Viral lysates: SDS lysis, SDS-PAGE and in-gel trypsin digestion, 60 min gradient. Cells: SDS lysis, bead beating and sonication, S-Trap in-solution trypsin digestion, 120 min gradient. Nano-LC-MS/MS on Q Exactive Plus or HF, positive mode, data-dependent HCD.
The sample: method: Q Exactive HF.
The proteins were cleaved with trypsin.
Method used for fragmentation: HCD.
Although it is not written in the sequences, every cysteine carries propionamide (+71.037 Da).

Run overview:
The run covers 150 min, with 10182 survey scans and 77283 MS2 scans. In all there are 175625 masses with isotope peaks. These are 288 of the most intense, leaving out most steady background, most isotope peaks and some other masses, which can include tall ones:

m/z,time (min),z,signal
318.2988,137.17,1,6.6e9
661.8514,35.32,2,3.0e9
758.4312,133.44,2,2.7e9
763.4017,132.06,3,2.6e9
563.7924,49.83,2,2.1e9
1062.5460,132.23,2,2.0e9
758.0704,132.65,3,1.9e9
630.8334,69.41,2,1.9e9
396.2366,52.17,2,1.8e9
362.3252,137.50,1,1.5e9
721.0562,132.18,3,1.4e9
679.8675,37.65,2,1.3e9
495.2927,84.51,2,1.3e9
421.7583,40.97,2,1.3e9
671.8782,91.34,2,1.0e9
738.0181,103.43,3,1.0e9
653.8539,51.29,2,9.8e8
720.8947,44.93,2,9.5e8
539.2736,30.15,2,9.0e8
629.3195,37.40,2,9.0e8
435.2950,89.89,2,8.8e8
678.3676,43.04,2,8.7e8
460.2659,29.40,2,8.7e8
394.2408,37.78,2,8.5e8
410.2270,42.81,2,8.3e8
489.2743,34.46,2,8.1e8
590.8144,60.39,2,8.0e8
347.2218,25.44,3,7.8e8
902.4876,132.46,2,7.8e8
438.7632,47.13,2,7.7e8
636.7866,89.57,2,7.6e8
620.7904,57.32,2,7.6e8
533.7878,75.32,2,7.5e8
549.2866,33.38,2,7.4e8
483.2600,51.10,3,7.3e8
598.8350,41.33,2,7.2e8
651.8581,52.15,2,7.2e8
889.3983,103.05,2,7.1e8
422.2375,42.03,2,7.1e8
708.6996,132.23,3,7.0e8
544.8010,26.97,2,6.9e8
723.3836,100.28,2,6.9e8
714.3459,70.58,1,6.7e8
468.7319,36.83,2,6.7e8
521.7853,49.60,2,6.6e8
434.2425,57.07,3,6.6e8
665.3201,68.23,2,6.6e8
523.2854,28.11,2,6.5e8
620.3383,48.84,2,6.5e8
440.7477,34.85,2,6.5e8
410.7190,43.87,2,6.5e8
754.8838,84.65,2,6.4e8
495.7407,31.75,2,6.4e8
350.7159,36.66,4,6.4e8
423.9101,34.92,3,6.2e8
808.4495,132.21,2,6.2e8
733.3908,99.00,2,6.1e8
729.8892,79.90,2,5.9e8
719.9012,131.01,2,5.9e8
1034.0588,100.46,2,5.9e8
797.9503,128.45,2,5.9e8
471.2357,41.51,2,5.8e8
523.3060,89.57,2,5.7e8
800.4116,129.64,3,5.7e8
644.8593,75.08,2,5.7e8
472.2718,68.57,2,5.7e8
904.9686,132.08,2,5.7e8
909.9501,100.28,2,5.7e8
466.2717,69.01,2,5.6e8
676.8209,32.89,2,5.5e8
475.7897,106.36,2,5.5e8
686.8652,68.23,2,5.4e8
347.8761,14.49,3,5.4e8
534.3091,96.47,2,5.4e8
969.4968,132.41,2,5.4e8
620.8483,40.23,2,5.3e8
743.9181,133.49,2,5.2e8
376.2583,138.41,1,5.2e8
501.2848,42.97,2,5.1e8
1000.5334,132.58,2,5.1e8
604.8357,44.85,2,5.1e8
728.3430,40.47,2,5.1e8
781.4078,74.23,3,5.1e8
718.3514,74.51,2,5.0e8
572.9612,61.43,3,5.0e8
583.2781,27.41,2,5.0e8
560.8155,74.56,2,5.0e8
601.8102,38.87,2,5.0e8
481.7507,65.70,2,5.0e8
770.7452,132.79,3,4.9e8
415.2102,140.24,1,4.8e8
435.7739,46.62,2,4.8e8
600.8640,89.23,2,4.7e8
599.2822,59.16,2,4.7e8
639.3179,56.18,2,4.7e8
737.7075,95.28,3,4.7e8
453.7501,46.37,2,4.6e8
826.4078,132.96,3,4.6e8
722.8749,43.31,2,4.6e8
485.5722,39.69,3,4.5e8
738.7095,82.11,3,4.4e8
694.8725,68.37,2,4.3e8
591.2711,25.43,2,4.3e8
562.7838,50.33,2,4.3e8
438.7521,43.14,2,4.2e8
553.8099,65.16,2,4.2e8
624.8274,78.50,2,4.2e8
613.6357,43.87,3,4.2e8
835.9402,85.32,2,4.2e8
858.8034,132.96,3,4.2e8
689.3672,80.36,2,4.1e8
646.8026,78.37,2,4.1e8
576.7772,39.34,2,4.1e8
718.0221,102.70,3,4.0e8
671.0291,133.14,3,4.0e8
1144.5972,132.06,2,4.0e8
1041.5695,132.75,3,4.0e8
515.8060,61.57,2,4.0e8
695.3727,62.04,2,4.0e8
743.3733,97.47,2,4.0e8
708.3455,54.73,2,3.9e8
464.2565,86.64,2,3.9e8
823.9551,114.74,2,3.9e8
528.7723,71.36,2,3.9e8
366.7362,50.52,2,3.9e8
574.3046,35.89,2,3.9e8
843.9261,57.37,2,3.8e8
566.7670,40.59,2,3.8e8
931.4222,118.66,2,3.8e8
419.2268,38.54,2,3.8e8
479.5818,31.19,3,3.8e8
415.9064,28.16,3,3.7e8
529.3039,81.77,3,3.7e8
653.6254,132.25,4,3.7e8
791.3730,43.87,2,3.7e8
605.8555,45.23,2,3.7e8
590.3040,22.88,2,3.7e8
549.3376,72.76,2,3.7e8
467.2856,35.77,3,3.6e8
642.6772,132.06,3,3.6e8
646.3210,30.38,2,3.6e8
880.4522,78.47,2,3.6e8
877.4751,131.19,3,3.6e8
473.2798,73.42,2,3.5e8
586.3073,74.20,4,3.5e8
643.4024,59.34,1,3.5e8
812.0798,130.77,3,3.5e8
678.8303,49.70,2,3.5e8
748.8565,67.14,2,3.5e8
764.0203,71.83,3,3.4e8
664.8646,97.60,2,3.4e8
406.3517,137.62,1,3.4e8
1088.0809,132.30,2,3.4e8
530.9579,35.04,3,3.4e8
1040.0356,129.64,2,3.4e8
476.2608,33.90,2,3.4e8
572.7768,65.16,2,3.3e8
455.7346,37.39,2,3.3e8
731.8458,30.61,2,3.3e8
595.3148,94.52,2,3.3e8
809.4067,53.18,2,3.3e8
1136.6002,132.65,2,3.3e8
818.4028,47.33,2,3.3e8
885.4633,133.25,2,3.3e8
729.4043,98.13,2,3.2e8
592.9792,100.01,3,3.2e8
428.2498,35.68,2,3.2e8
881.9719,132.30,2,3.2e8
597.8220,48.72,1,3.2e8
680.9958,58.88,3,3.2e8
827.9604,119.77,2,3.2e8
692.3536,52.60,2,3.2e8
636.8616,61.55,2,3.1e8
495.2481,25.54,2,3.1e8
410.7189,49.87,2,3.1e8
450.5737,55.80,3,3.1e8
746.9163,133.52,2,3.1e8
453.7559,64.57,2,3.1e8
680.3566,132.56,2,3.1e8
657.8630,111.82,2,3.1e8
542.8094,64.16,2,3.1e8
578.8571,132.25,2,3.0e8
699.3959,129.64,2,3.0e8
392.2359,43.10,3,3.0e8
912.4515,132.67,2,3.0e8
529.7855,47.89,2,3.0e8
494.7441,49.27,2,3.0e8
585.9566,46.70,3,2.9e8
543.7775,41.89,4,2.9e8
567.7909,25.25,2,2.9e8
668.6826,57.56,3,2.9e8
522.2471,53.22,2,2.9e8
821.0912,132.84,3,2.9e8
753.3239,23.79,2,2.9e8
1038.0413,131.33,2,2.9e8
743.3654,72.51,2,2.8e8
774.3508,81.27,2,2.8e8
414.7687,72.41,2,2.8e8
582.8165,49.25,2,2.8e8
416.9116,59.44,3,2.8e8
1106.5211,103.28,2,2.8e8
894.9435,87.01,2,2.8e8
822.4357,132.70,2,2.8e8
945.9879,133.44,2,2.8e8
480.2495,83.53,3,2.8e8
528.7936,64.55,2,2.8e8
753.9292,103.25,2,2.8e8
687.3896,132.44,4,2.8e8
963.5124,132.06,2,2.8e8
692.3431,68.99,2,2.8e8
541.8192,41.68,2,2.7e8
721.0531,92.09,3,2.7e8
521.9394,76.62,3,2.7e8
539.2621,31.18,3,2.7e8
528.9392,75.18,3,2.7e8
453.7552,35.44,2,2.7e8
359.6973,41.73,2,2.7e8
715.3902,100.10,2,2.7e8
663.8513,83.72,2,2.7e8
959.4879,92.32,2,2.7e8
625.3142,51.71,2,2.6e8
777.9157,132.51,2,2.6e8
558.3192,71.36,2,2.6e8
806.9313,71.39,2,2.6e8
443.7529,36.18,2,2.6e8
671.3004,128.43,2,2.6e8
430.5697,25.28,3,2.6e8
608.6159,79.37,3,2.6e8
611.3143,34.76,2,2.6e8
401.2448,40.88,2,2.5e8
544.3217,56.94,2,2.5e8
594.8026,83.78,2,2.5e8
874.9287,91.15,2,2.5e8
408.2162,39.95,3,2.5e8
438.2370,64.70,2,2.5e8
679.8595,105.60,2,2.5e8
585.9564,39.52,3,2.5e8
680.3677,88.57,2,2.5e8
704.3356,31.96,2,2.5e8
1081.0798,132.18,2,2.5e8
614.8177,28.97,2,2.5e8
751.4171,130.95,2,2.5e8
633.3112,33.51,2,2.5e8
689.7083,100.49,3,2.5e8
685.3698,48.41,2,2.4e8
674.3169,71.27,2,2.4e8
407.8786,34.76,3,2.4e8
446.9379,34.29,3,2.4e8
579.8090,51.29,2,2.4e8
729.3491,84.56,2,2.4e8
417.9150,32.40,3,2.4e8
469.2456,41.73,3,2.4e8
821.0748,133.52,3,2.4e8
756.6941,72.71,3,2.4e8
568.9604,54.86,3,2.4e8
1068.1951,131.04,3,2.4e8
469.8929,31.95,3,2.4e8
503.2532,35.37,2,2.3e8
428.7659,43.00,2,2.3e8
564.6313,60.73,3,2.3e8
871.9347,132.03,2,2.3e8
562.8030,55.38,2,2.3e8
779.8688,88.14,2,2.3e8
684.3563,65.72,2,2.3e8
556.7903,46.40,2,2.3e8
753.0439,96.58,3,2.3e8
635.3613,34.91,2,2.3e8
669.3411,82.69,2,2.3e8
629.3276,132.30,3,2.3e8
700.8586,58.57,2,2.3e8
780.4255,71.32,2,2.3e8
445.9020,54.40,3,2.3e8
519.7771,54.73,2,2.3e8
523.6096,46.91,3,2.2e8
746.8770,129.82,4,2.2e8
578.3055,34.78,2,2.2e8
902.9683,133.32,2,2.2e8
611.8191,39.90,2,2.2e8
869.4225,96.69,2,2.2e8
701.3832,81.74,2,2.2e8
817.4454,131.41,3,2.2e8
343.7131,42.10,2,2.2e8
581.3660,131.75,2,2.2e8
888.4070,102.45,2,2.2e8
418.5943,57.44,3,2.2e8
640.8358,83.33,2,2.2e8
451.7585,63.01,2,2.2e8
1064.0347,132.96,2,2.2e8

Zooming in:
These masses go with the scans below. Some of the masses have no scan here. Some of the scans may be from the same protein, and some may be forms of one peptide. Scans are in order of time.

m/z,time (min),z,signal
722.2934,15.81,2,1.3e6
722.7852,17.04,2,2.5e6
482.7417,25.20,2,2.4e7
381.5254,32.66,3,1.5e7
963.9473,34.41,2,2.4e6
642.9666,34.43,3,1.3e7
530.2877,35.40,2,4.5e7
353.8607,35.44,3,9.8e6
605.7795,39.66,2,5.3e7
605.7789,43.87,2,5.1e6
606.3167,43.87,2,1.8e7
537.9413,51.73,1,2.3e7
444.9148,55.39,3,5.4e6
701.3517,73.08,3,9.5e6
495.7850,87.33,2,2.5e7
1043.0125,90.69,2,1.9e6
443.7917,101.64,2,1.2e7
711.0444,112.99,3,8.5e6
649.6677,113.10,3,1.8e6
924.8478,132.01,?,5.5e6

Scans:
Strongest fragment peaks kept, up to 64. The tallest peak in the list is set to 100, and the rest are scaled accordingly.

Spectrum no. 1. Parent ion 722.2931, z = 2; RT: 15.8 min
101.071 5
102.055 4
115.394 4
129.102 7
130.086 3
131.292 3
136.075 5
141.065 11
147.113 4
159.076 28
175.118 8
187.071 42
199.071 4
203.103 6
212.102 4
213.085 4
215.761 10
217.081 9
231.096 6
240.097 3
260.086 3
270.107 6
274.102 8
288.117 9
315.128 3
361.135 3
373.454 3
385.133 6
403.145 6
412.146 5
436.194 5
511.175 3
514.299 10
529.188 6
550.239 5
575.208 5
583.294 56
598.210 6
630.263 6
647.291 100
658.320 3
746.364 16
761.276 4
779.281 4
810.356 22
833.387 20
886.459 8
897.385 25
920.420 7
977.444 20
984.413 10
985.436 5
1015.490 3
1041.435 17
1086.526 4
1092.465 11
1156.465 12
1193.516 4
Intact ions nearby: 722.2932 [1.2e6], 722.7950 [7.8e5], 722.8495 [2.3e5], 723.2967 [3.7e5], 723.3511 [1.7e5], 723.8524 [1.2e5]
Fragment matches: 102.055 [imm E], 136.075 [imm Y], 159.076 [a(2)], 175.118 [y(1)], 187.071 [b(2)], 199.071 [int TD-H2O], 203.103 [int ET-CO], 212.102 [int PN], 213.085 [int ET-H2O], 217.081 [int TD], 231.096 [int ET], 260.086 [int DGS], 270.107 [b(3)-H2O], 274.102 [int TDG], 288.117 [b(3)], 361.135 [int TDGS], 385.133 [b(4)-H2O], 403.145 [b(4)], 436.194 [y(4)], 529.188 [b(6)-H2O], 550.239 [y(5)], 583.294 [y(6)-CH4SO], 630.263 [y(6)-NH3], 647.291 [y(6)], 779.281 [b(8)-H2O], 810.356 [y(7)], 833.387 [y(8)-CH4SO], 897.385 [y(8)], 920.420 [y(9)-CH4SO], 977.444 [y(10)-CH4SO], 984.413 [y(9)], 1041.435 [y(10)], 1092.465 [y(11)-CH4SO], 1156.465 [y(11)], 1193.516 [y(12)-CH4SO]
Ranked matches:
1. GETDGSSYPNGGM(+15.99)R | almost certain, 99%

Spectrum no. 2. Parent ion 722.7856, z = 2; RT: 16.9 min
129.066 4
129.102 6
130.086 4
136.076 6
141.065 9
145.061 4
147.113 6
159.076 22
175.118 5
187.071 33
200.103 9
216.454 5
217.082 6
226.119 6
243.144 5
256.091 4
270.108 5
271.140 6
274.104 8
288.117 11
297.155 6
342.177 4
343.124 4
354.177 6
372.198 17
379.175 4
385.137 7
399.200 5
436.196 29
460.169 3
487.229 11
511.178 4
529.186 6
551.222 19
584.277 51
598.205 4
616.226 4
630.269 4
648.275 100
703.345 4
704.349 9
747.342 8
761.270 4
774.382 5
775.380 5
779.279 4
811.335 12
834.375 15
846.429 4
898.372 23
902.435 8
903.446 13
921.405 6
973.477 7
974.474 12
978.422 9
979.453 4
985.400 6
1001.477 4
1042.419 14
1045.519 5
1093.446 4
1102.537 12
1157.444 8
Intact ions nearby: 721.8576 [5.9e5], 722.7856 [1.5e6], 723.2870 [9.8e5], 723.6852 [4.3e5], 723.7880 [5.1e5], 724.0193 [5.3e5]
Against scan 1, this peptide measures about 0.99 Da heavier. The peaks in common include scan 1's b(2), b(3), y(1) and y(4). Shifted by that mass: that scan's y(5) to 551.222, y(6) to 648.275, y(7) to 811.335, y(8) to 898.372, y(9) to 985.400.
Fragment matches: 136.076 [imm Y], 145.061 [int GS], 159.076 [a(2)], 175.118 [y(1)], 187.071 [b(2)], 217.082 [int TD], 256.091 [int TDG-H2O], 270.108 [b(3)-H2O], 274.104 [int TDG], 288.117 [b(3)], 372.198 [y(4)-CH4SO], 379.175 [y(3)], 385.137 [b(4)-H2O], 436.196 [y(4)], 460.169 [b(5)], 529.186 [b(6)-H2O], 551.222 [y(5)], 584.277 [y(6)-CH4SO], 616.226 [b(7)-H2O], 648.275 [y(6)], 747.342 [y(7)-CH4SO], 779.279 [b(8)-H2O], 811.335 [y(7)], 834.375 [y(8)-CH4SO], 898.372 [y(8)], 921.405 [y(9)-CH4SO], 978.422 [y(10)-CH4SO], 985.400 [y(9)], 1042.419 [y(10)], 1093.446 [y(11)-CH4SO], 1157.444 [y(11)]
Ranked matches:
1. GETDGSSYPN(+0.98)GGM(+15.99)R | almost certain, 99%

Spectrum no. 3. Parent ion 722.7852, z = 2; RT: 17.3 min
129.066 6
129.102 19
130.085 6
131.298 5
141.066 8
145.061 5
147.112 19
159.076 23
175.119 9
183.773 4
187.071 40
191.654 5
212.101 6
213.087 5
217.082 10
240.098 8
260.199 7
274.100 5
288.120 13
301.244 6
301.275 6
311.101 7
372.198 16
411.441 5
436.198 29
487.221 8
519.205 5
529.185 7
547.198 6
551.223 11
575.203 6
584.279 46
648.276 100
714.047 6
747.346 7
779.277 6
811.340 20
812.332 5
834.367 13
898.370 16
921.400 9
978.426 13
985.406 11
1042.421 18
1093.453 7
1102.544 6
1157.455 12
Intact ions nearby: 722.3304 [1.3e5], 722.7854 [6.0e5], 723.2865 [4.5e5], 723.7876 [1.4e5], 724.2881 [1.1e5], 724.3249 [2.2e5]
The same precursor as scan 2 and at about the same time. Shared peaks include scan 2's y(4), y(5), y(6), y(7), y(8), y(9), y(10) and y(11).
Fragment matches: 145.061 [int GS], 159.076 [a(2)], 175.119 [y(1)], 187.071 [b(2)], 213.087 [int PN(+0.98)], 217.082 [int TD], 288.120 [b(3)], 372.198 [y(4)-CH4SO], 436.198 [y(4)], 519.205 [a(6)], 529.185 [b(6)-H2O], 547.198 [b(6)], 551.223 [y(5)], 584.279 [y(6)-CH4SO], 648.276 [y(6)], 747.346 [y(7)-CH4SO], 779.277 [b(8)-H2O], 811.340 [y(7)], 898.370 [y(8)], 921.400 [y(9)-CH4SO], 978.426 [y(10)-CH4SO], 985.406 [y(9)], 1042.421 [y(10)], 1093.453 [y(11)-CH4SO], 1157.455 [y(11)]
Ranked matches:
1. GETDGSSYPN(+0.98)GGM(+15.99)R | almost certain, 99%

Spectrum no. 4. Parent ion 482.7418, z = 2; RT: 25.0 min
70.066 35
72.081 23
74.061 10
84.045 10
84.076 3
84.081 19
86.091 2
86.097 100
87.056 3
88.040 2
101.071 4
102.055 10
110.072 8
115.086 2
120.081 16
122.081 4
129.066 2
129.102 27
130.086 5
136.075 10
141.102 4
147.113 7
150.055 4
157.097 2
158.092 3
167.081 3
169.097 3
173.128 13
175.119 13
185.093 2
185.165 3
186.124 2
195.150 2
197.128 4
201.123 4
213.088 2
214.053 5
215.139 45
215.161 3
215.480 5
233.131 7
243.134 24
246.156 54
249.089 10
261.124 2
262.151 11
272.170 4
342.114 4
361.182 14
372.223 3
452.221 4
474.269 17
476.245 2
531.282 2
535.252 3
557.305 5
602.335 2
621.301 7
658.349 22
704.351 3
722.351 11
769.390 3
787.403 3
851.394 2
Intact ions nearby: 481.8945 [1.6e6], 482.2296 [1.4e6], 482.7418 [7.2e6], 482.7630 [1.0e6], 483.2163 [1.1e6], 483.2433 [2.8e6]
Fragment matches: 74.061 [imm T], 84.045 [imm E-H2O], 86.097 [imm L/I], 88.040 [imm D], 102.055 [imm E], 158.092 [y(1)-NH3], 175.119 [y(1)], 215.139 [a(2)], 243.134 [b(2)], 246.156 [y(2)], 249.089 [int TM(+15.99)], 361.182 [y(3)], 474.269 [y(4)], 557.305 [y(5)-CH4SO], 621.301 [y(5)], 658.349 [y(6)-CH4SO], 722.351 [y(6)], 851.394 [y(7)]
Ranked matches:
1. LETM(+15.99)IDAR | almost certain, 99%

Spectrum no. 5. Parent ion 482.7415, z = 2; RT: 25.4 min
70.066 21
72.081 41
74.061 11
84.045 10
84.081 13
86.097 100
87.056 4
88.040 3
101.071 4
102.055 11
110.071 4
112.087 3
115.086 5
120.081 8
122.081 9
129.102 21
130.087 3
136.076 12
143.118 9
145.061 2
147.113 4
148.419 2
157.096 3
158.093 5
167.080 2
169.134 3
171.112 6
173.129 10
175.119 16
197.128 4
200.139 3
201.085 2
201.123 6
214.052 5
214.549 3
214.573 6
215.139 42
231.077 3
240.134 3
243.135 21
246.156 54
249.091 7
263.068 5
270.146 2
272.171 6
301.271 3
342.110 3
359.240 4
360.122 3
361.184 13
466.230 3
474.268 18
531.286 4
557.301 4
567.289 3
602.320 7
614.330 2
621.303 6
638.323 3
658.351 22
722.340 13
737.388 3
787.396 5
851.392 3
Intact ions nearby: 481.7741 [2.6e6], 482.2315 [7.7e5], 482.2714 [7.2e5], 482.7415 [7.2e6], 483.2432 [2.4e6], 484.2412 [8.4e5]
The same precursor as scan 4 and at about the same time. The peaks in common include scan 4's b(2), y(1), y(2), y(3), y(4), y(5) and y(7).
Fragment matches: 74.061 [imm T], 84.045 [imm E-H2O], 86.097 [imm L/I], 88.040 [imm D], 102.055 [imm E], 112.087 [imm R-NH3], 158.093 [y(1)-NH3], 175.119 [y(1)], 215.139 [a(2)], 231.077 [int TM(+15.99)-H2O], 243.135 [b(2)], 246.156 [y(2)], 249.091 [int TM(+15.99)], 361.184 [y(3)], 474.268 [y(4)], 557.301 [y(5)-CH4SO], 621.303 [y(5)], 658.351 [y(6)-CH4SO], 787.396 [y(7)-CH4SO], 851.392 [y(7)]
Ranked matches:
1. LETM(+15.99)IDAR | almost certain, 99%

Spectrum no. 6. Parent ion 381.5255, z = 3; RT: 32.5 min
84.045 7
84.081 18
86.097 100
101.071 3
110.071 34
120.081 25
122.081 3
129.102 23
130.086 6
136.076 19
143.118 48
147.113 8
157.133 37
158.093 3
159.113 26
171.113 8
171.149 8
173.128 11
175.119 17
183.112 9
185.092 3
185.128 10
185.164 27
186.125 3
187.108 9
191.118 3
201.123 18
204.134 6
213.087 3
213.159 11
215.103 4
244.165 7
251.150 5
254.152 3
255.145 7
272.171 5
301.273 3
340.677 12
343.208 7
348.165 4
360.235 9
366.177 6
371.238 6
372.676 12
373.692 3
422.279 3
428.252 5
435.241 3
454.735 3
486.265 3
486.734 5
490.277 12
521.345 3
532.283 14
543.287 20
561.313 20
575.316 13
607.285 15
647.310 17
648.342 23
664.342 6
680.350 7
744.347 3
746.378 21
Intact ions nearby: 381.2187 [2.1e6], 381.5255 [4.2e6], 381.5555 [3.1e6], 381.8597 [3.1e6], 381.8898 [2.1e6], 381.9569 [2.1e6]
Fragment matches: 86.097 [imm L/I], 110.071 [imm H], 143.118 [a(2)], 158.093 [y(1)-NH3], 171.113 [b(2)], 175.119 [y(1)], 340.677 [y(6)-CH4SO²⁺], 366.177 [int DLH], 371.238 [y(3)-CH4SO], 372.676 [y(6)²⁺], 435.241 [y(3)], 454.735 [y(8)-CH4SO²⁺], 486.265 [y(4)-CH4SO], 486.734 [y(8)²⁺], 543.287 [y(5)-CH4SO], 607.285 [y(5)], 680.350 [y(6)-CH4SO], 744.347 [y(6)]
Ranked matches:
1. AVDLHGDLM(+15.99)R | almost certain, 99%

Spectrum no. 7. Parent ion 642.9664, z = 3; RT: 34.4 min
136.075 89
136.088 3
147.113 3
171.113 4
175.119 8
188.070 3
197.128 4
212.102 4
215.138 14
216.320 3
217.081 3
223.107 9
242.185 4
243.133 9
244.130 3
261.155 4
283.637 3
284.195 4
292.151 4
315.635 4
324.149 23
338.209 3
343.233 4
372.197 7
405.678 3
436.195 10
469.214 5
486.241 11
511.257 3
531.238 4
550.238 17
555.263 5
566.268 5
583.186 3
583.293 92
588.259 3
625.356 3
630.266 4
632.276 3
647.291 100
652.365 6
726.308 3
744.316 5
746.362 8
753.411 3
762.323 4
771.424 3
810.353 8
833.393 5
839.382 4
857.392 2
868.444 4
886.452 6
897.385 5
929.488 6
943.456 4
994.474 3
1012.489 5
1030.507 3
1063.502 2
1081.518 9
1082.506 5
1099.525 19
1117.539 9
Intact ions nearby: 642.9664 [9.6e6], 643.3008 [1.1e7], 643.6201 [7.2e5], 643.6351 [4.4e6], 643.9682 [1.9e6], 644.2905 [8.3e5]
Compared with scan 1, the neutral mass is about 483.31 Da heavier. Shared peaks include that scan's y(1), y(4), y(5), y(6), y(7) and y(8). Shifted by that mass: that scan's b(3) to 771.424 (b(7) here), b(4) to 886.452 (b(8) here).
Fragment matches: 136.075 [imm Y], 175.119 [y(1)], 212.102 [int PN], 215.138 [a(2)], 217.081 [int TD], 242.185 [int LK], 243.133 [b(2)], 292.151 [y(6)-CH4SO²⁺], 315.635 [y(6)-NH3²⁺], 324.149 [y(6)²⁺], 338.209 [b(3)-H2O], 372.197 [y(4)-CH4SO], 405.678 [y(7)²⁺], 436.195 [y(4)], 486.241 [y(5)-CH4SO], 550.238 [y(5)], 583.293 [y(6)-CH4SO], 630.266 [y(6)-NH3], 647.291 [y(6)], 652.365 [b(6)-H2O], 753.411 [b(7)-H2O], 771.424 [b(7)], 810.353 [y(7)], 833.393 [y(8)-CH4SO], 868.444 [b(8)-H2O], 886.452 [b(8)], 897.385 [y(8)], 1012.489 [b(10)-H2O], 1030.507 [b(10)], 1099.525 [b(11)-H2O], 1117.539 [b(11)]
Ranked matches:
1. ELLKGETDGSSYPNGGM(+15.99)R | almost certain, 99%

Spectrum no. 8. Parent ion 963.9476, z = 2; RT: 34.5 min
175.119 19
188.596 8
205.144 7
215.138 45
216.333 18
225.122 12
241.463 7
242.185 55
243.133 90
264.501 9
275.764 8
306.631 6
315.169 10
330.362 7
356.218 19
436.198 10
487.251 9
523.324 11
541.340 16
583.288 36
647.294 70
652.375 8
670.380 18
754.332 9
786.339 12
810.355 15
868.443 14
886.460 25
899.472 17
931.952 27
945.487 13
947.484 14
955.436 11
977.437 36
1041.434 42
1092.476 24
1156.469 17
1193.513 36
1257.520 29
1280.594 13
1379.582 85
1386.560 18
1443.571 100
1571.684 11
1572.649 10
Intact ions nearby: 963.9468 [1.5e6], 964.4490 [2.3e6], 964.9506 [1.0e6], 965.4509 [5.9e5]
Same neutral mass as scan 7, at another charge and at about the same time. Recurring here: that scan's b(2), b(8), y(1), y(4), y(6) and y(7).
Fragment matches: 175.119 [y(1)], 215.138 [a(2)], 225.122 [b(2)-H2O], 242.185 [int LK], 243.133 [b(2)], 315.169 [int KGE], 356.218 [b(3)], 436.198 [y(4)], 523.324 [b(5)-H2O], 541.340 [b(5)], 647.294 [y(6)], 652.375 [b(6)-H2O], 670.380 [b(6)], 786.339 [y(15)²⁺], 810.355 [y(7)], 868.443 [b(8)-H2O], 886.460 [b(8)], 931.952 [prec-CH4SO²⁺], 955.436 [prec-NH3²⁺], 1041.434 [y(10)], 1092.476 [y(11)-CH4SO], 1156.469 [y(11)], 1193.513 [y(12)-CH4SO], 1257.520 [y(12)], 1280.594 [b(12)], 1379.582 [y(14)-CH4SO], 1386.560 [y(13)], 1443.571 [y(14)], 1571.684 [y(15)]
Ranked matches:
1. ELLKGETDGSSYPNGGM(+15.99)R | almost certain, 99%

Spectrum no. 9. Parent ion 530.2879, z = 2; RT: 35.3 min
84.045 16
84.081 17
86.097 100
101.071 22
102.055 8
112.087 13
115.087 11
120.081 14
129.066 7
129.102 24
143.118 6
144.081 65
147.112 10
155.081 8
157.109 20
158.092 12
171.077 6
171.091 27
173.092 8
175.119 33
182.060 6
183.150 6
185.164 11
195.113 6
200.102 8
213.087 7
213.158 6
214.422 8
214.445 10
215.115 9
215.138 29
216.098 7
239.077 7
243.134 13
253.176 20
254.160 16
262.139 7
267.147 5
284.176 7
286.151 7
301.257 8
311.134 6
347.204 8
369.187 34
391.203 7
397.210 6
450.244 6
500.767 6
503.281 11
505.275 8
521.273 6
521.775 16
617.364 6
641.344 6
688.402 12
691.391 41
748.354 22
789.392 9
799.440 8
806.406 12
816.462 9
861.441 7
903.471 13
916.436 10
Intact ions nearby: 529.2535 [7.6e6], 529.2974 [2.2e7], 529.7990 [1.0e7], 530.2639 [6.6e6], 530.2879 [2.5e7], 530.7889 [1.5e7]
Fragment matches: 84.045 [imm Q-NH3], 86.097 [imm L/I], 101.071 [imm Q], 112.087 [imm R-NH3], 120.081 [imm F], 157.109 [y(1)-H2O], 158.092 [y(1)-NH3], 175.119 [y(1)], 215.115 [y(2)-NH3], 254.160 [b(2)], 286.151 [y(3)-NH3], 369.187 [b(3)], 450.244 [y(4)], 521.775 [prec-NH3²⁺], 691.391 [y(6)], 789.392 [y(7)-NH3], 806.406 [y(7)], 903.471 [y(8)]
Ranked matches:
1. RPDLQFAGR | almost certain, 99%

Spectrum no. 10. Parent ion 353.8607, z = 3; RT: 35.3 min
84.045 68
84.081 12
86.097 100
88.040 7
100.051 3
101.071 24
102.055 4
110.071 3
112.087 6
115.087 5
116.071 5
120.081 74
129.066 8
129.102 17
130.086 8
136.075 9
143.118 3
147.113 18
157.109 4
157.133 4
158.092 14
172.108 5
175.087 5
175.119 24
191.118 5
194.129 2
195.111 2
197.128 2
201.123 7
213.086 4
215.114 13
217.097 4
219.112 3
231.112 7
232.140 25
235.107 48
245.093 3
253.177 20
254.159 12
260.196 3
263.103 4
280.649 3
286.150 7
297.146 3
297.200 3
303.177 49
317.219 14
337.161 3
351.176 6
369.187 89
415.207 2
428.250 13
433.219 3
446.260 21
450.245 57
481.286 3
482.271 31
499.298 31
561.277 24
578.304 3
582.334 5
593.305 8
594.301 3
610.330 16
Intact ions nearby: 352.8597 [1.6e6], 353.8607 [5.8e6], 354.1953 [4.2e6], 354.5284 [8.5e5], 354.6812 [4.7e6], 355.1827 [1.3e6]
Same neutral mass as scan 9, at another charge and at about the same time. Recurring here: that scan's b(2), b(3), y(1) and y(4).
Fragment matches: 84.045 [imm Q-NH3], 86.097 [imm L/I], 88.040 [imm D], 101.071 [imm Q], 112.087 [imm R-NH3], 120.081 [imm F], 129.066 [int AG], 157.109 [y(1)-H2O], 158.092 [y(1)-NH3], 175.119 [y(1)], 191.118 [int FA-CO], 213.086 [int PD], 215.114 [y(2)-NH3], 219.112 [int FA], 232.140 [y(2)], 254.159 [b(2)], 286.150 [y(3)-NH3], 303.177 [y(3)], 351.176 [b(3)-H2O], 369.187 [b(3)], 433.219 [y(4)-NH3], 450.245 [y(4)], 482.271 [b(4)], 561.277 [y(5)-NH3], 578.304 [y(5)], 582.334 [a(5)], 593.305 [b(5)-NH3], 610.330 [b(5)]
Ranked matches:
1. RPDLQFAGR | almost certain, 99%

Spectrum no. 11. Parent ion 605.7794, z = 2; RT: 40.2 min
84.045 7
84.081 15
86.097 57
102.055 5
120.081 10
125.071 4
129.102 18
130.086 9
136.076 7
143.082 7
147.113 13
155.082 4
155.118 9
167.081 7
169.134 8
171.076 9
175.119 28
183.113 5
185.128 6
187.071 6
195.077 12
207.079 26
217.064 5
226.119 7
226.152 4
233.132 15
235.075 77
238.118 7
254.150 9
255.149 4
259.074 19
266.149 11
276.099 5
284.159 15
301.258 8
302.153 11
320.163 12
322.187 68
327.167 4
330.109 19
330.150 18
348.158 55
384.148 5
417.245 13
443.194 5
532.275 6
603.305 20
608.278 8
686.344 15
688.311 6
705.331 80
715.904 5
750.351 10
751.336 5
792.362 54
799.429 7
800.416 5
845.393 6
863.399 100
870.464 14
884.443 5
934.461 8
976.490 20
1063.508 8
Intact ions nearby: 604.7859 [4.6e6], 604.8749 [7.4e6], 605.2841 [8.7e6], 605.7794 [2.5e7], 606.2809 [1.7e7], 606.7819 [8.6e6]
Fragment matches: 86.097 [imm L/I], 120.081 [imm F], 155.082 [int PG], 175.119 [y(1)], 185.128 [int AI], 207.079 [a(2)], 217.064 [b(2)-H2O], 235.075 [b(2)], 320.163 [a(3)], 322.187 [y(2)], 330.150 [b(3)-H2O], 348.158 [b(3)], 384.148 [int PGND], 608.278 [y(5)], 688.311 [y(6)-NH3], 705.331 [y(6)], 792.362 [y(7)], 845.393 [y(8)-H2O], 863.399 [y(8)], 976.490 [y(9)]
Ranked matches:
1. M(+31.99)AIASPGNDFR | highly likely, 90%

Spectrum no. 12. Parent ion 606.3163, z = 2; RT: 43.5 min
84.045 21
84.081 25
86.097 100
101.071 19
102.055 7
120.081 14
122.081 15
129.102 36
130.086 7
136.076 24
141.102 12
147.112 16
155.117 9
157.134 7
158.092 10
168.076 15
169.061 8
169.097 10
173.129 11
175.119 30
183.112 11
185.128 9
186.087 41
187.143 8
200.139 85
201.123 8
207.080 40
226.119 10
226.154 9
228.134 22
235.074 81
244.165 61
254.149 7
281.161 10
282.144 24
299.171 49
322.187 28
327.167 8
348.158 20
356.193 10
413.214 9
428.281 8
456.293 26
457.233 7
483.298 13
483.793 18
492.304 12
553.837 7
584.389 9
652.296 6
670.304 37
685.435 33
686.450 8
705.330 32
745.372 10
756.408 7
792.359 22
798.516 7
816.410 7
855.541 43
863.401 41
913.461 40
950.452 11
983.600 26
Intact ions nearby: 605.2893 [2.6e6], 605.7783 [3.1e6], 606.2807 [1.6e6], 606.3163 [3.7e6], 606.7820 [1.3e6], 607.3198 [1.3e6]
Fragment matches: 84.045 [imm Q-NH3], 84.081 [imm K-NH3], 86.097 [imm L/I], 101.071 [a(1)], 129.102 [y(1)-H2O], 130.086 [y(1)-NH3], 147.112 [y(1)], 158.092 [a(2)], 168.076 [b(2)-H2O], 169.061 [b(2)-NH3], 186.087 [b(2)], 226.119 [int PAG], 226.154 [y(2)-H2O], 244.165 [y(2)], 281.161 [b(3)-H2O], 282.144 [b(3)-NH3], 299.171 [b(3)], 327.167 [int PAGT], 457.233 [y(9)²⁺], 745.372 [y(7)], 816.410 [y(8)], 913.461 [y(9)], 950.452 [b(10)-H2O]
Ranked matches:
1. QGLPAGTLDDPK | almost certain, 99%

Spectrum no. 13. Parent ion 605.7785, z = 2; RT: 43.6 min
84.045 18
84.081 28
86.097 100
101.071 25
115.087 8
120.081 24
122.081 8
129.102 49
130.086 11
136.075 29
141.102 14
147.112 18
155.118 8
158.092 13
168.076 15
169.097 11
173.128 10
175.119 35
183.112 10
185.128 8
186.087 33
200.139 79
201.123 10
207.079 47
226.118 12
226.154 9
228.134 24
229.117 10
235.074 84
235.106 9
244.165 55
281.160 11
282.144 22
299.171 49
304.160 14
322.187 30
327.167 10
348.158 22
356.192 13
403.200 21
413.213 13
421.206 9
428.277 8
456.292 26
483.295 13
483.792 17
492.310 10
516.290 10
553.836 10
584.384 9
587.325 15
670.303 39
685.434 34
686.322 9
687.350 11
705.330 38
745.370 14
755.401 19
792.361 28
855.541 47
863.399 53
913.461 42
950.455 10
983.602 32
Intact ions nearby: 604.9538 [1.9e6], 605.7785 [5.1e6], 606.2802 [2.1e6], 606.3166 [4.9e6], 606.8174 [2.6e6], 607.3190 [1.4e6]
Same precursor as scan 11, but 3 min later. Shared peaks include that scan's b(2), b(3), y(1), y(2), y(6), y(7) and y(8).
Fragment matches: 86.097 [imm L/I], 120.081 [imm F], 158.092 [y(1)-NH3], 175.119 [y(1)], 207.079 [a(2)], 235.074 [b(2)], 322.187 [y(2)], 348.158 [b(3)], 705.330 [y(6)], 792.361 [y(7)], 863.399 [y(8)]
Ranked matches:
1. M(+31.99)AIASPGNDFR | more likely than not, 80%
2. another sequence or form | less likely, 20%

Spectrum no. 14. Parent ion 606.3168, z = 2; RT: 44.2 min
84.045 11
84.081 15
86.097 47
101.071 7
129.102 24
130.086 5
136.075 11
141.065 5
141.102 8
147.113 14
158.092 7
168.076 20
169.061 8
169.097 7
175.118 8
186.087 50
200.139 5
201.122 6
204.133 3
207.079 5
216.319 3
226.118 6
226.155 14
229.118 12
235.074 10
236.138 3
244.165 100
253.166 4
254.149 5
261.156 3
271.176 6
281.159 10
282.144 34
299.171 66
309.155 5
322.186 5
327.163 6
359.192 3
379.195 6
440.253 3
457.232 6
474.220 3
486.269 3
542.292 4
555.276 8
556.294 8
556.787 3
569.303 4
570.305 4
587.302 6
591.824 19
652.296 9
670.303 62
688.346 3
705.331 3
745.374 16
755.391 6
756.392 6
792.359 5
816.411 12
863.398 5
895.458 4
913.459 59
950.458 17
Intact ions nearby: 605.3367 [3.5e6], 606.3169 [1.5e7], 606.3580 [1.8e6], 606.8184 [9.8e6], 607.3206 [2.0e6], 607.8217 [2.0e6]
The same precursor as scan 12. The peaks in common include scan 12's b(2), b(3), y(1), y(2), y(7), y(8), y(9) and y(9)²⁺.
Fragment matches: 84.045 [imm Q-NH3], 84.081 [imm K-NH3], 86.097 [imm L/I], 101.071 [a(1)], 129.102 [y(1)-H2O], 130.086 [y(1)-NH3], 141.102 [int PA-CO], 147.113 [y(1)], 158.092 [a(2)], 168.076 [b(2)-H2O], 169.061 [b(2)-NH3], 169.097 [int PA], 186.087 [b(2)], 201.122 [int LD-CO], 226.118 [int PAG], 226.155 [y(2)-H2O], 229.118 [int LD], 244.165 [y(2)], 271.176 [a(3)], 281.159 [b(3)-H2O], 282.144 [b(3)-NH3], 299.171 [b(3)], 327.163 [int PAGT], 359.192 [y(3)], 379.195 [b(4)-NH3], 440.253 [int PAGTL], 457.232 [y(9)²⁺], 474.220 [y(4)], 542.292 [y(11)²⁺], 555.276 [int PAGTLD], 587.302 [y(5)], 688.346 [y(6)], 745.374 [y(7)], 816.411 [y(8)], 895.458 [y(9)-H2O], 913.459 [y(9)], 950.458 [b(10)-H2O]
Ranked matches:
1. QGLPAGTLDDPK | almost certain, 99%

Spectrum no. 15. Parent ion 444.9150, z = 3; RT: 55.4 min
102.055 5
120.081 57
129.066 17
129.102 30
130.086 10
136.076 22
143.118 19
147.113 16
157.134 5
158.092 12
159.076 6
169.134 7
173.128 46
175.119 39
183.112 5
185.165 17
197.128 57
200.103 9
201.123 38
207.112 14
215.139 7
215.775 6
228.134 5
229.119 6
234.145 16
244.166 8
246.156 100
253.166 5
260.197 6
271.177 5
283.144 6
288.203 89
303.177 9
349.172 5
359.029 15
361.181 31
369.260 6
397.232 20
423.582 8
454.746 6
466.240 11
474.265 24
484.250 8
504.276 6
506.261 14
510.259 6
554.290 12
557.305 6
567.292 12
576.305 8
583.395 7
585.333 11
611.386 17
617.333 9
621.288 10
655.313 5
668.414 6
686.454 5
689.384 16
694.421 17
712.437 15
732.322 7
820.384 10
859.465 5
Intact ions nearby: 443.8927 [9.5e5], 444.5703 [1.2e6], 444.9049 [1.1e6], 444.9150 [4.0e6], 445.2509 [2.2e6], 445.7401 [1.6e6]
Against scan 4, this peptide measures about 368.25 Da heavier. The peaks in common include scan 4's y(1), y(2), y(3) and y(4). Shifted by that mass: that scan's b(2) to 611.386 (b(5) here).
Fragment matches: 102.055 [imm E], 158.092 [y(1)-NH3], 175.119 [y(1)], 185.165 [a(2)], 246.156 [y(2)], 361.181 [y(3)], 369.260 [b(3)], 423.582 [prec-CH4SO³⁺], 474.265 [y(4)], 557.305 [y(5)-CH4SO], 583.395 [a(5)], 585.333 [y(10)-CH4SO²⁺], 611.386 [b(5)], 617.333 [y(10)²⁺], 694.421 [b(6)-H2O], 712.437 [b(6)], 859.465 [b(7)]
Ranked matches:
1. VLRLETM(+15.99)IDAR | almost certain, 99%

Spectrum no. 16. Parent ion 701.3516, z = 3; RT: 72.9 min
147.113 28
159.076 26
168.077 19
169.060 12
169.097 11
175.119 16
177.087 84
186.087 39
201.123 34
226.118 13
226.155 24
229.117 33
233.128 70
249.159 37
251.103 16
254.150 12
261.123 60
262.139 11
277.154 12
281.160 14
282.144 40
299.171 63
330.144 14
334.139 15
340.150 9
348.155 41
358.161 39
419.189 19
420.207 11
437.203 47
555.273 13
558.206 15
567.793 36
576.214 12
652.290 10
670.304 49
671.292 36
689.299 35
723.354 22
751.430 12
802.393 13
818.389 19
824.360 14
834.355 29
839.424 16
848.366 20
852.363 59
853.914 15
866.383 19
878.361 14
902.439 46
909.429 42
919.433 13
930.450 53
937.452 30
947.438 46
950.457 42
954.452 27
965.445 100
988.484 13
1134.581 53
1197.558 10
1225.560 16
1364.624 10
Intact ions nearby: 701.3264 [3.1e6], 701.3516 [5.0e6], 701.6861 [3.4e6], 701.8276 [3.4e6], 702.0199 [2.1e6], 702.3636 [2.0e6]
Compared with scan 14, this peptide measures about 890.41 Da heavier. Recurring here: that scan's b(2), b(3) and y(1). Moved by the same mass, divided by the ion's charge: scan 14's y(2) to 1134.581 (y(10) here), y(4) to 1364.624 (y(12) here), y(9)²⁺ to 902.439 (y(17)²⁺ here).
Fragment matches: 147.113 [y(1)], 168.077 [b(2)-H2O], 169.060 [b(2)-NH3], 186.087 [b(2)], 226.118 [int PAG], 262.139 [y(2)], 281.160 [b(3)-H2O], 282.144 [b(3)-NH3], 299.171 [b(3)], 420.207 [y(4)], 555.273 [int PAGTLD], 567.793 [y(10)²⁺], 723.354 [y(7)], 818.389 [y(15)²⁺], 853.914 [y(16)²⁺], 902.439 [y(17)²⁺], 909.429 [y(8)], 950.457 [b(10)-H2O], 1134.581 [y(10)], 1364.624 [y(12)]
Ranked matches:
1. QGLPAGTLDDPKWTTTSADK | almost certain, 99%

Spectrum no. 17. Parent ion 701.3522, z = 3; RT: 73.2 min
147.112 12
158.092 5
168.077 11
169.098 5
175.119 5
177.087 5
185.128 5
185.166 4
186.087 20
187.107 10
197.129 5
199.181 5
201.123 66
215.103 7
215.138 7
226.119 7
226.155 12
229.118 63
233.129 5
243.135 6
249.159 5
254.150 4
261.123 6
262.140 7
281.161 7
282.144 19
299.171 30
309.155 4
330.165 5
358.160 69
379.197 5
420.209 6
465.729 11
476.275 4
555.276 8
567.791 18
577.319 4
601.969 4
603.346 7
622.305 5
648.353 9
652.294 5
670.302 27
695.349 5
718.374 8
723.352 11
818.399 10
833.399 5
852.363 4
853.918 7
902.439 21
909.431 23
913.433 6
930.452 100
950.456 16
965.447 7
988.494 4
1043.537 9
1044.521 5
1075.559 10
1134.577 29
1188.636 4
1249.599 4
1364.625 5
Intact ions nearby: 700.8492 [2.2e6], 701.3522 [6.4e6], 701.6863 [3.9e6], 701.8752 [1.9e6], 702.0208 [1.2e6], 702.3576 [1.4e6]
The same precursor as scan 16 and at about the same time. Shared peaks include that scan's y(7), y(8), y(10), y(10)²⁺, y(12), y(15)²⁺, y(16)²⁺ and y(17)²⁺.
Fragment matches: 147.112 [y(1)], 158.092 [a(2)], 168.077 [b(2)-H2O], 186.087 [b(2)], 226.119 [int PAG], 262.140 [y(2)], 281.161 [b(3)-H2O], 282.144 [b(3)-NH3], 299.171 [b(3)], 330.165 [int TLD], 379.197 [b(4)-NH3], 420.209 [y(4)], 555.276 [int PAGTLD], 567.791 [y(10)²⁺], 622.305 [y(6)], 695.349 [prec-H2O³⁺], 723.352 [y(7)], 818.399 [y(15)²⁺], 833.399 [b(16)-NH3²⁺], 853.918 [y(16)²⁺], 902.439 [y(17)²⁺], 909.431 [y(8)], 950.456 [b(10)-H2O], 1134.577 [y(10)], 1249.599 [y(11)], 1364.625 [y(12)]
Ranked matches:
1. QGLPAGTLDDPKWTTTSADK | almost certain, 99%

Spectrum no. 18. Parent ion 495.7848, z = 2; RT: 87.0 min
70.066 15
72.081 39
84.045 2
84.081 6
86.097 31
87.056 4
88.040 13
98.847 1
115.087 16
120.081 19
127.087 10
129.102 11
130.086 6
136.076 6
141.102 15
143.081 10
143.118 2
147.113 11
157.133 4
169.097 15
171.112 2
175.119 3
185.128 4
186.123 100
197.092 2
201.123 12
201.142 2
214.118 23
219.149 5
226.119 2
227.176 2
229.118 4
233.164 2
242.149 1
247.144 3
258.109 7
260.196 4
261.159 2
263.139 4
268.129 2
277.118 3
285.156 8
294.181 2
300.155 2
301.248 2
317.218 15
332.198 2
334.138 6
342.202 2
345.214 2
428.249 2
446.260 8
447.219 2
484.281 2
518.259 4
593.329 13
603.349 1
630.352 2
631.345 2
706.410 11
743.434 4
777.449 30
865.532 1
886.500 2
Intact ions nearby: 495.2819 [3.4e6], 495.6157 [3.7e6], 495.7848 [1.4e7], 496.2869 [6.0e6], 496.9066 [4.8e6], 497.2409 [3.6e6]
Fragment matches: 72.081 [imm V], 84.045 [imm E-H2O], 84.081 [imm K-NH3], 86.097 [imm L/I], 87.056 [a(1)], 120.081 [imm F], 129.102 [y(1)-H2O], 130.086 [y(1)-NH3], 143.118 [int VA-CO], 147.113 [y(1)], 157.133 [int AL-CO], 171.112 [int VA], 185.128 [int AL], 186.123 [a(2)], 197.092 [b(2)-NH3], 214.118 [b(2)], 233.164 [int LF-CO], 260.196 [y(2)], 261.159 [int LF], 268.129 [b(3)-NH3], 277.118 [int FE], 285.156 [b(3)], 300.155 [int EGL], 317.218 [y(3)], 332.198 [int ALF], 334.138 [int FEG], 428.249 [y(4)-H2O], 446.260 [y(4)], 593.329 [y(5)], 706.410 [y(6)], 777.449 [y(7)]
Ranked matches:
1. NVALFEGLK | almost certain, 99%

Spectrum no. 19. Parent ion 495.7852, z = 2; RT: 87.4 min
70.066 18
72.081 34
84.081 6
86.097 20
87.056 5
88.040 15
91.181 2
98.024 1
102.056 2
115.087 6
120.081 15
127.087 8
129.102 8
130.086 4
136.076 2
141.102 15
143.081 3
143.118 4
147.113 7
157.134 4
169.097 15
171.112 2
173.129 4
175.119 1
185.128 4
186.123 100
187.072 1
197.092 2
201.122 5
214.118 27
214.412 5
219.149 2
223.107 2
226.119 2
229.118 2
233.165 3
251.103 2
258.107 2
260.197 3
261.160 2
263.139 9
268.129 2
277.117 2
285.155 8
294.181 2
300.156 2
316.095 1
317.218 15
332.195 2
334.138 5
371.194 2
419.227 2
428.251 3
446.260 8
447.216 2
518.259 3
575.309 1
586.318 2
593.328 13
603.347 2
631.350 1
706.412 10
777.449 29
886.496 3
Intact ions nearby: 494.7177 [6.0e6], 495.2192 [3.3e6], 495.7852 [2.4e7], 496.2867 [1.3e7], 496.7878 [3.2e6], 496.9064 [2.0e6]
The same precursor as scan 18 and at about the same time. The peaks in common include scan 18's b(3), y(1), y(2), y(3), y(4), y(5), y(6) and y(7).
Fragment matches: 72.081 [imm V], 84.081 [imm K-NH3], 86.097 [imm L/I], 87.056 [a(1)], 102.056 [imm E], 120.081 [imm F], 129.102 [y(1)-H2O], 130.086 [y(1)-NH3], 143.118 [int VA-CO], 147.113 [y(1)], 157.134 [int AL-CO], 171.112 [int VA], 185.128 [int AL], 186.123 [a(2)], 187.072 [int EG], 197.092 [b(2)-NH3], 214.118 [b(2)], 233.165 [int LF-CO], 260.197 [y(2)], 261.160 [int LF], 268.129 [b(3)-NH3], 277.117 [int FE], 285.155 [b(3)], 300.156 [int EGL], 317.218 [y(3)], 332.195 [int ALF], 334.138 [int FEG], 428.251 [y(4)-H2O], 446.260 [y(4)], 593.328 [y(5)], 706.412 [y(6)], 777.449 [y(7)]
Ranked matches:
1. NVALFEGLK | almost certain, 99%

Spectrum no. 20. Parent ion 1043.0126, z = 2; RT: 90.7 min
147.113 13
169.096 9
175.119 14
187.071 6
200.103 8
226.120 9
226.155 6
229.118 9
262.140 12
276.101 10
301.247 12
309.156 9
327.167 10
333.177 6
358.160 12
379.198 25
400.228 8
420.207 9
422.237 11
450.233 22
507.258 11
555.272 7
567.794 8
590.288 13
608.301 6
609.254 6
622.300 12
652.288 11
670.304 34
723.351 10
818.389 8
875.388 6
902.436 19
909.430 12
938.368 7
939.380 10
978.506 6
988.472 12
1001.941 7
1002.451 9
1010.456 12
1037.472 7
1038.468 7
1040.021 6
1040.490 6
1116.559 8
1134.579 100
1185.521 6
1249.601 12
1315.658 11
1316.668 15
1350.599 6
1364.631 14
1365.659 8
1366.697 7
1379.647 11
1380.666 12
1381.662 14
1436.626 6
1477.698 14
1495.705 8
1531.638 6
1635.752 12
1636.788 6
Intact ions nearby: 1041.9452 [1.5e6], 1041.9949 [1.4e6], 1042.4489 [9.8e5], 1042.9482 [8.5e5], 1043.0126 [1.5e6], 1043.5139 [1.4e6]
Against scan 16, this peptide measures about 17.02 Da lighter. Shared peaks include scan 16's y(4), y(7), y(8), y(10), y(10)²⁺, y(12), y(15)²⁺ and y(17)²⁺.
Fragment matches: 147.113 [y(1)], 169.096 [int PA], 187.071 [int AD], 226.120 [int PAG], 226.155 [int PK], 229.118 [int LD], 262.140 [y(2)], 327.167 [int PAGT], 333.177 [y(3)], 379.198 [b(4)], 420.207 [y(4)], 422.237 [a(5)], 450.233 [b(5)], 507.258 [b(6)], 567.794 [y(10)²⁺], 590.288 [b(7)-H2O], 608.301 [b(7)], 622.300 [y(6)], 723.351 [y(7)], 818.389 [y(15)²⁺], 902.436 [y(17)²⁺], 909.430 [y(8)], 1116.559 [y(10)-H2O], 1134.579 [y(10)], 1249.601 [y(11)], 1364.631 [y(12)], 1477.698 [y(13)]
Ranked matches:
1. (-17.03)-QGLPAGTLDDPKWTTTSADK | almost certain, 99%

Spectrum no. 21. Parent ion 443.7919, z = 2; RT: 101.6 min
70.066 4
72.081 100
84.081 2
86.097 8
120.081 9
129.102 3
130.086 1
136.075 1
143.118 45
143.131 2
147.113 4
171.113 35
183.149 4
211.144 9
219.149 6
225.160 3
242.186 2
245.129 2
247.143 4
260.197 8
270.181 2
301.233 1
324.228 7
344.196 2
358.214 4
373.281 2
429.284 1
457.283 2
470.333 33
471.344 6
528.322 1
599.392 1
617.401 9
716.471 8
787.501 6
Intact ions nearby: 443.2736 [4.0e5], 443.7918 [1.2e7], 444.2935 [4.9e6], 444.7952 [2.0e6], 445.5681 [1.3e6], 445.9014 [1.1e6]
Fragment matches: 70.066 [imm P], 72.081 [imm V], 84.081 [imm K-NH3], 86.097 [imm L/I], 120.081 [imm F], 129.102 [y(1)-H2O], 130.086 [y(1)-NH3], 143.118 [a(2)], 147.113 [y(1)], 171.113 [b(2)], 183.149 [int PL-CO], 211.144 [int PL], 219.149 [int VF-CO], 242.186 [a(3)], 245.129 [int FP], 247.143 [int VF], 260.197 [y(2)], 270.181 [b(3)], 324.228 [int PLL], 344.196 [int VFP], 358.214 [int FPL], 373.281 [y(3)], 457.283 [int VFPL], 470.333 [y(4)], 617.401 [y(5)], 716.471 [y(6)], 787.501 [y(7)]
Ranked matches:
1. VAVFPLLK | almost certain, 99%

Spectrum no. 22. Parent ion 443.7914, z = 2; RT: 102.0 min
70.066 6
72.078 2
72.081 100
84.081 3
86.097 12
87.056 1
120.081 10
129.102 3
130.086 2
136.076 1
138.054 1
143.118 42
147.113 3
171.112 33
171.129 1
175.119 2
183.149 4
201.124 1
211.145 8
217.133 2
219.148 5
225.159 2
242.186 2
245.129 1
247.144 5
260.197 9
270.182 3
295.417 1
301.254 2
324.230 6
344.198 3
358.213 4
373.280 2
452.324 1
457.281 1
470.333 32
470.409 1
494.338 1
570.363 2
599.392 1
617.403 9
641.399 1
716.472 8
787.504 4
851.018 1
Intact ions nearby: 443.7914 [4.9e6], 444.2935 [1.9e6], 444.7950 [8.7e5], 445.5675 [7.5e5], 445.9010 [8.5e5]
The same precursor as scan 21 and at about the same time. Recurring here: that scan's b(3), y(1), y(2), y(3), y(4), y(5), y(6) and y(7).
Fragment matches: 70.066 [imm P], 72.081 [imm V], 84.081 [imm K-NH3], 86.097 [imm L/I], 120.081 [imm F], 129.102 [y(1)-H2O], 130.086 [y(1)-NH3], 143.118 [a(2)], 147.113 [y(1)], 171.112 [b(2)], 183.149 [int PL-CO], 211.145 [int PL], 217.133 [int FP-CO], 219.148 [int VF-CO], 242.186 [a(3)], 245.129 [int FP], 247.144 [int VF], 260.197 [y(2)], 270.182 [b(3)], 324.230 [int PLL], 344.198 [int VFP], 358.213 [int FPL], 373.280 [y(3)], 452.324 [y(4)-H2O], 457.281 [int VFPL], 470.333 [y(4)], 617.403 [y(5)], 716.472 [y(6)], 787.504 [y(7)]
Ranked matches:
1. VAVFPLLK | almost certain, 99%

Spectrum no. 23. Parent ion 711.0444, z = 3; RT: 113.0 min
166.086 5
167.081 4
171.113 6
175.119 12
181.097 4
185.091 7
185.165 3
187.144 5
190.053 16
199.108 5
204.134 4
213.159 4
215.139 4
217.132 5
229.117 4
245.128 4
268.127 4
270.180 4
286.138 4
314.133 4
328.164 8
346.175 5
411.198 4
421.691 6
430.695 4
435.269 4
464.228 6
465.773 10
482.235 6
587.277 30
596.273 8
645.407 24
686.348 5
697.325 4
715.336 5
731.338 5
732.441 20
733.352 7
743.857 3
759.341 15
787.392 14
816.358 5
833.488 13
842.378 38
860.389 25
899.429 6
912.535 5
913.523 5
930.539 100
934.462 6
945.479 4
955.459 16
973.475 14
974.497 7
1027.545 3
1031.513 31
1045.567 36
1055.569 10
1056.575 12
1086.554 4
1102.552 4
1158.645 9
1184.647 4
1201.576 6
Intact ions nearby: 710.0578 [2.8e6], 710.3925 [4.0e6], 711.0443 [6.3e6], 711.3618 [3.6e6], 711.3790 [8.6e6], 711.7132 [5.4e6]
Fragment matches: 167.081 [int SP-H2O], 171.113 [int PT-CO], 175.119 [y(1)], 181.097 [int PT-H2O], 185.091 [int SP], 187.144 [int TI-CO], 199.108 [int PT], 215.139 [int TI], 229.117 [int ID], 268.127 [int PTS-H2O], 286.138 [int PTS], 314.133 [int DPT], 411.198 [b(4)], 421.691 [b(9)-H2O²⁺], 430.695 [b(9)²⁺], 435.269 [y(3)], 464.228 [b(5)-H2O], 465.773 [y(8)²⁺], 482.235 [b(5)], 596.273 [b(7)], 645.407 [y(5)], 732.441 [y(6)], 743.857 [b(15)²⁺], 759.341 [b(8)], 833.488 [y(7)], 842.378 [b(9)-H2O], 860.389 [b(9)], 912.535 [y(8)-H2O], 930.539 [y(8)], 945.479 [a(10)], 955.459 [b(10)-H2O], 973.475 [b(10)], 1027.545 [y(9)-H2O], 1045.567 [y(9)], 1086.554 [b(11)], 1158.645 [y(10)], 1201.576 [b(12)]
Ranked matches:
1. ATHTAGGYTIIDPTSPIFLR | almost certain, 99%

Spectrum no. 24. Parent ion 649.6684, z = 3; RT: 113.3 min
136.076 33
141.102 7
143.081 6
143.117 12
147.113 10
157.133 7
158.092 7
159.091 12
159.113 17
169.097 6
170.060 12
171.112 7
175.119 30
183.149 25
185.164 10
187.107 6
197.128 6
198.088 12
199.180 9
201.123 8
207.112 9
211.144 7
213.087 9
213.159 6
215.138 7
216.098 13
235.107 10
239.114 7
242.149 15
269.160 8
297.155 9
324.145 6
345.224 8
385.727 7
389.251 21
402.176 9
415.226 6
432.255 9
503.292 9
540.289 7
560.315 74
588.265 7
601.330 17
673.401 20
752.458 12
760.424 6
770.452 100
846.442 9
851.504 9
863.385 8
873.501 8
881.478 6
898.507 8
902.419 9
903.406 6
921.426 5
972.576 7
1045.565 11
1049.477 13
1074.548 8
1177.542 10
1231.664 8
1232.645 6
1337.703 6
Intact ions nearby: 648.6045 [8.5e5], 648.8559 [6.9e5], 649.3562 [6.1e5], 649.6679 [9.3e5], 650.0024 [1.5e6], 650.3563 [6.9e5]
Fragment matches: 136.076 [imm Y], 143.117 [int LG-CO], 158.092 [y(1)-NH3], 159.091 [imm W], 159.113 [int SV-CO], 169.097 [int SV-H2O], 171.112 [int LG], 175.119 [y(1)], 183.149 [int PL-CO], 187.107 [int SV], 198.088 [b(3)-H2O], 211.144 [int PL], 216.098 [b(3)], 239.114 [int TH], 242.149 [int LGA], 297.155 [b(4)-H2O], 324.145 [int HW], 345.224 [y(3)], 385.727 [y(8)²⁺], 402.176 [int YTH], 415.226 [y(4)-NH3], 432.255 [y(4)], 503.292 [y(5)], 560.315 [y(6)], 673.401 [y(7)], 770.452 [y(8)], 881.478 [y(9)-NH3], 898.507 [y(9)], 902.419 [b(8)], 1045.565 [y(10)], 1049.477 [b(9)], 1177.542 [b(10)], 1231.664 [y(11)]
Ranked matches:
1. GASVYTHWFQPLGASGLR | almost certain, 99%

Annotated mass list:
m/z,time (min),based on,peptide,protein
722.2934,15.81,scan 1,GETDGSSYPNGGM(+15.99)R,GS catalytic domain-containing protein (A0A7S0DYV9)
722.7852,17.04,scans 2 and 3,GETDGSSYPN(+0.98)GGM(+15.99)R,GS catalytic domain-containing protein (A0A7S0DYV9)
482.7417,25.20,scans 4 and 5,LETM(+15.99)IDAR,GS catalytic domain-containing protein (A0A7S0DYV9)
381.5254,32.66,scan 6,AVDLHGDLM(+15.99)R,GS catalytic domain-containing protein (A0A7S0DYV9)
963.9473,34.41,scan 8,ELLKGETDGSSYPNGGM(+15.99)R,GS catalytic domain-containing protein (A0A7S0DYV9)
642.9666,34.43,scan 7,ELLKGETDGSSYPNGGM(+15.99)R,GS catalytic domain-containing protein (A0A7S0DYV9)
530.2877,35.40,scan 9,RPDLQFAGR,GS catalytic domain-containing protein (A0A7S0DYV9)
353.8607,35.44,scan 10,RPDLQFAGR,GS catalytic domain-containing protein (A0A7S0DYV9)
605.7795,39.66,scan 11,M(+31.99)AIASPGNDFR,GS catalytic domain-containing protein (A0A7S0DYV9)
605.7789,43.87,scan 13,M(+31.99)AIASPGNDFR (uncertain),"GS catalytic domain-containing protein (A0A7S0DYV9), if the peptide is right"
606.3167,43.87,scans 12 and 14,QGLPAGTLDDPK,GS catalytic domain-containing protein (A0A7S0DYV9)
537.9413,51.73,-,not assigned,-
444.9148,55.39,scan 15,VLRLETM(+15.99)IDAR,GS catalytic domain-containing protein (A0A7S0DYV9)
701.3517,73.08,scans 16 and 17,QGLPAGTLDDPKWTTTSADK,GS catalytic domain-containing protein (A0A7S0DYV9)
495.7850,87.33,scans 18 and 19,NVALFEGLK,GS catalytic domain-containing protein (A0A7S0DYV9)
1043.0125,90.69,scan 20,(-17.03)-QGLPAGTLDDPKWTTTSADK,GS catalytic domain-containing protein (A0A7S0DYV9)
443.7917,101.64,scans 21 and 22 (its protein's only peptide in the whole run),VAVFPLLK,Aminoacyl-transfer RNA synthetases class-II family profile domain-containing protein (A0A7S0I0N9) (rests on one peptide)
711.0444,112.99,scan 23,ATHTAGGYTIIDPTSPIFLR,GS catalytic domain-containing protein (A0A7S0DYV9)
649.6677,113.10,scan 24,GASVYTHWFQPLGASGLR,GS catalytic domain-containing protein (A0A7S0DYV9)
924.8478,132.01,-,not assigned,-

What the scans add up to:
- Scans 1, 2, 3, 4, 5, 6, 7, 8, 9, 10, 11, 12, 14, 15, 16, 17, 18, 19, 20, 23 and 24: 12 peptides of GS catalytic domain-containing protein (PANT1444_LOCUS1735, A0A7S0DYV9, Phaeocystis antarctica). These scans cover residues 56-75, 88-105, 133-170, 240-248, 392-412, 575-583 and 666-676 of its 714 residues. Scan 13 may belong here too.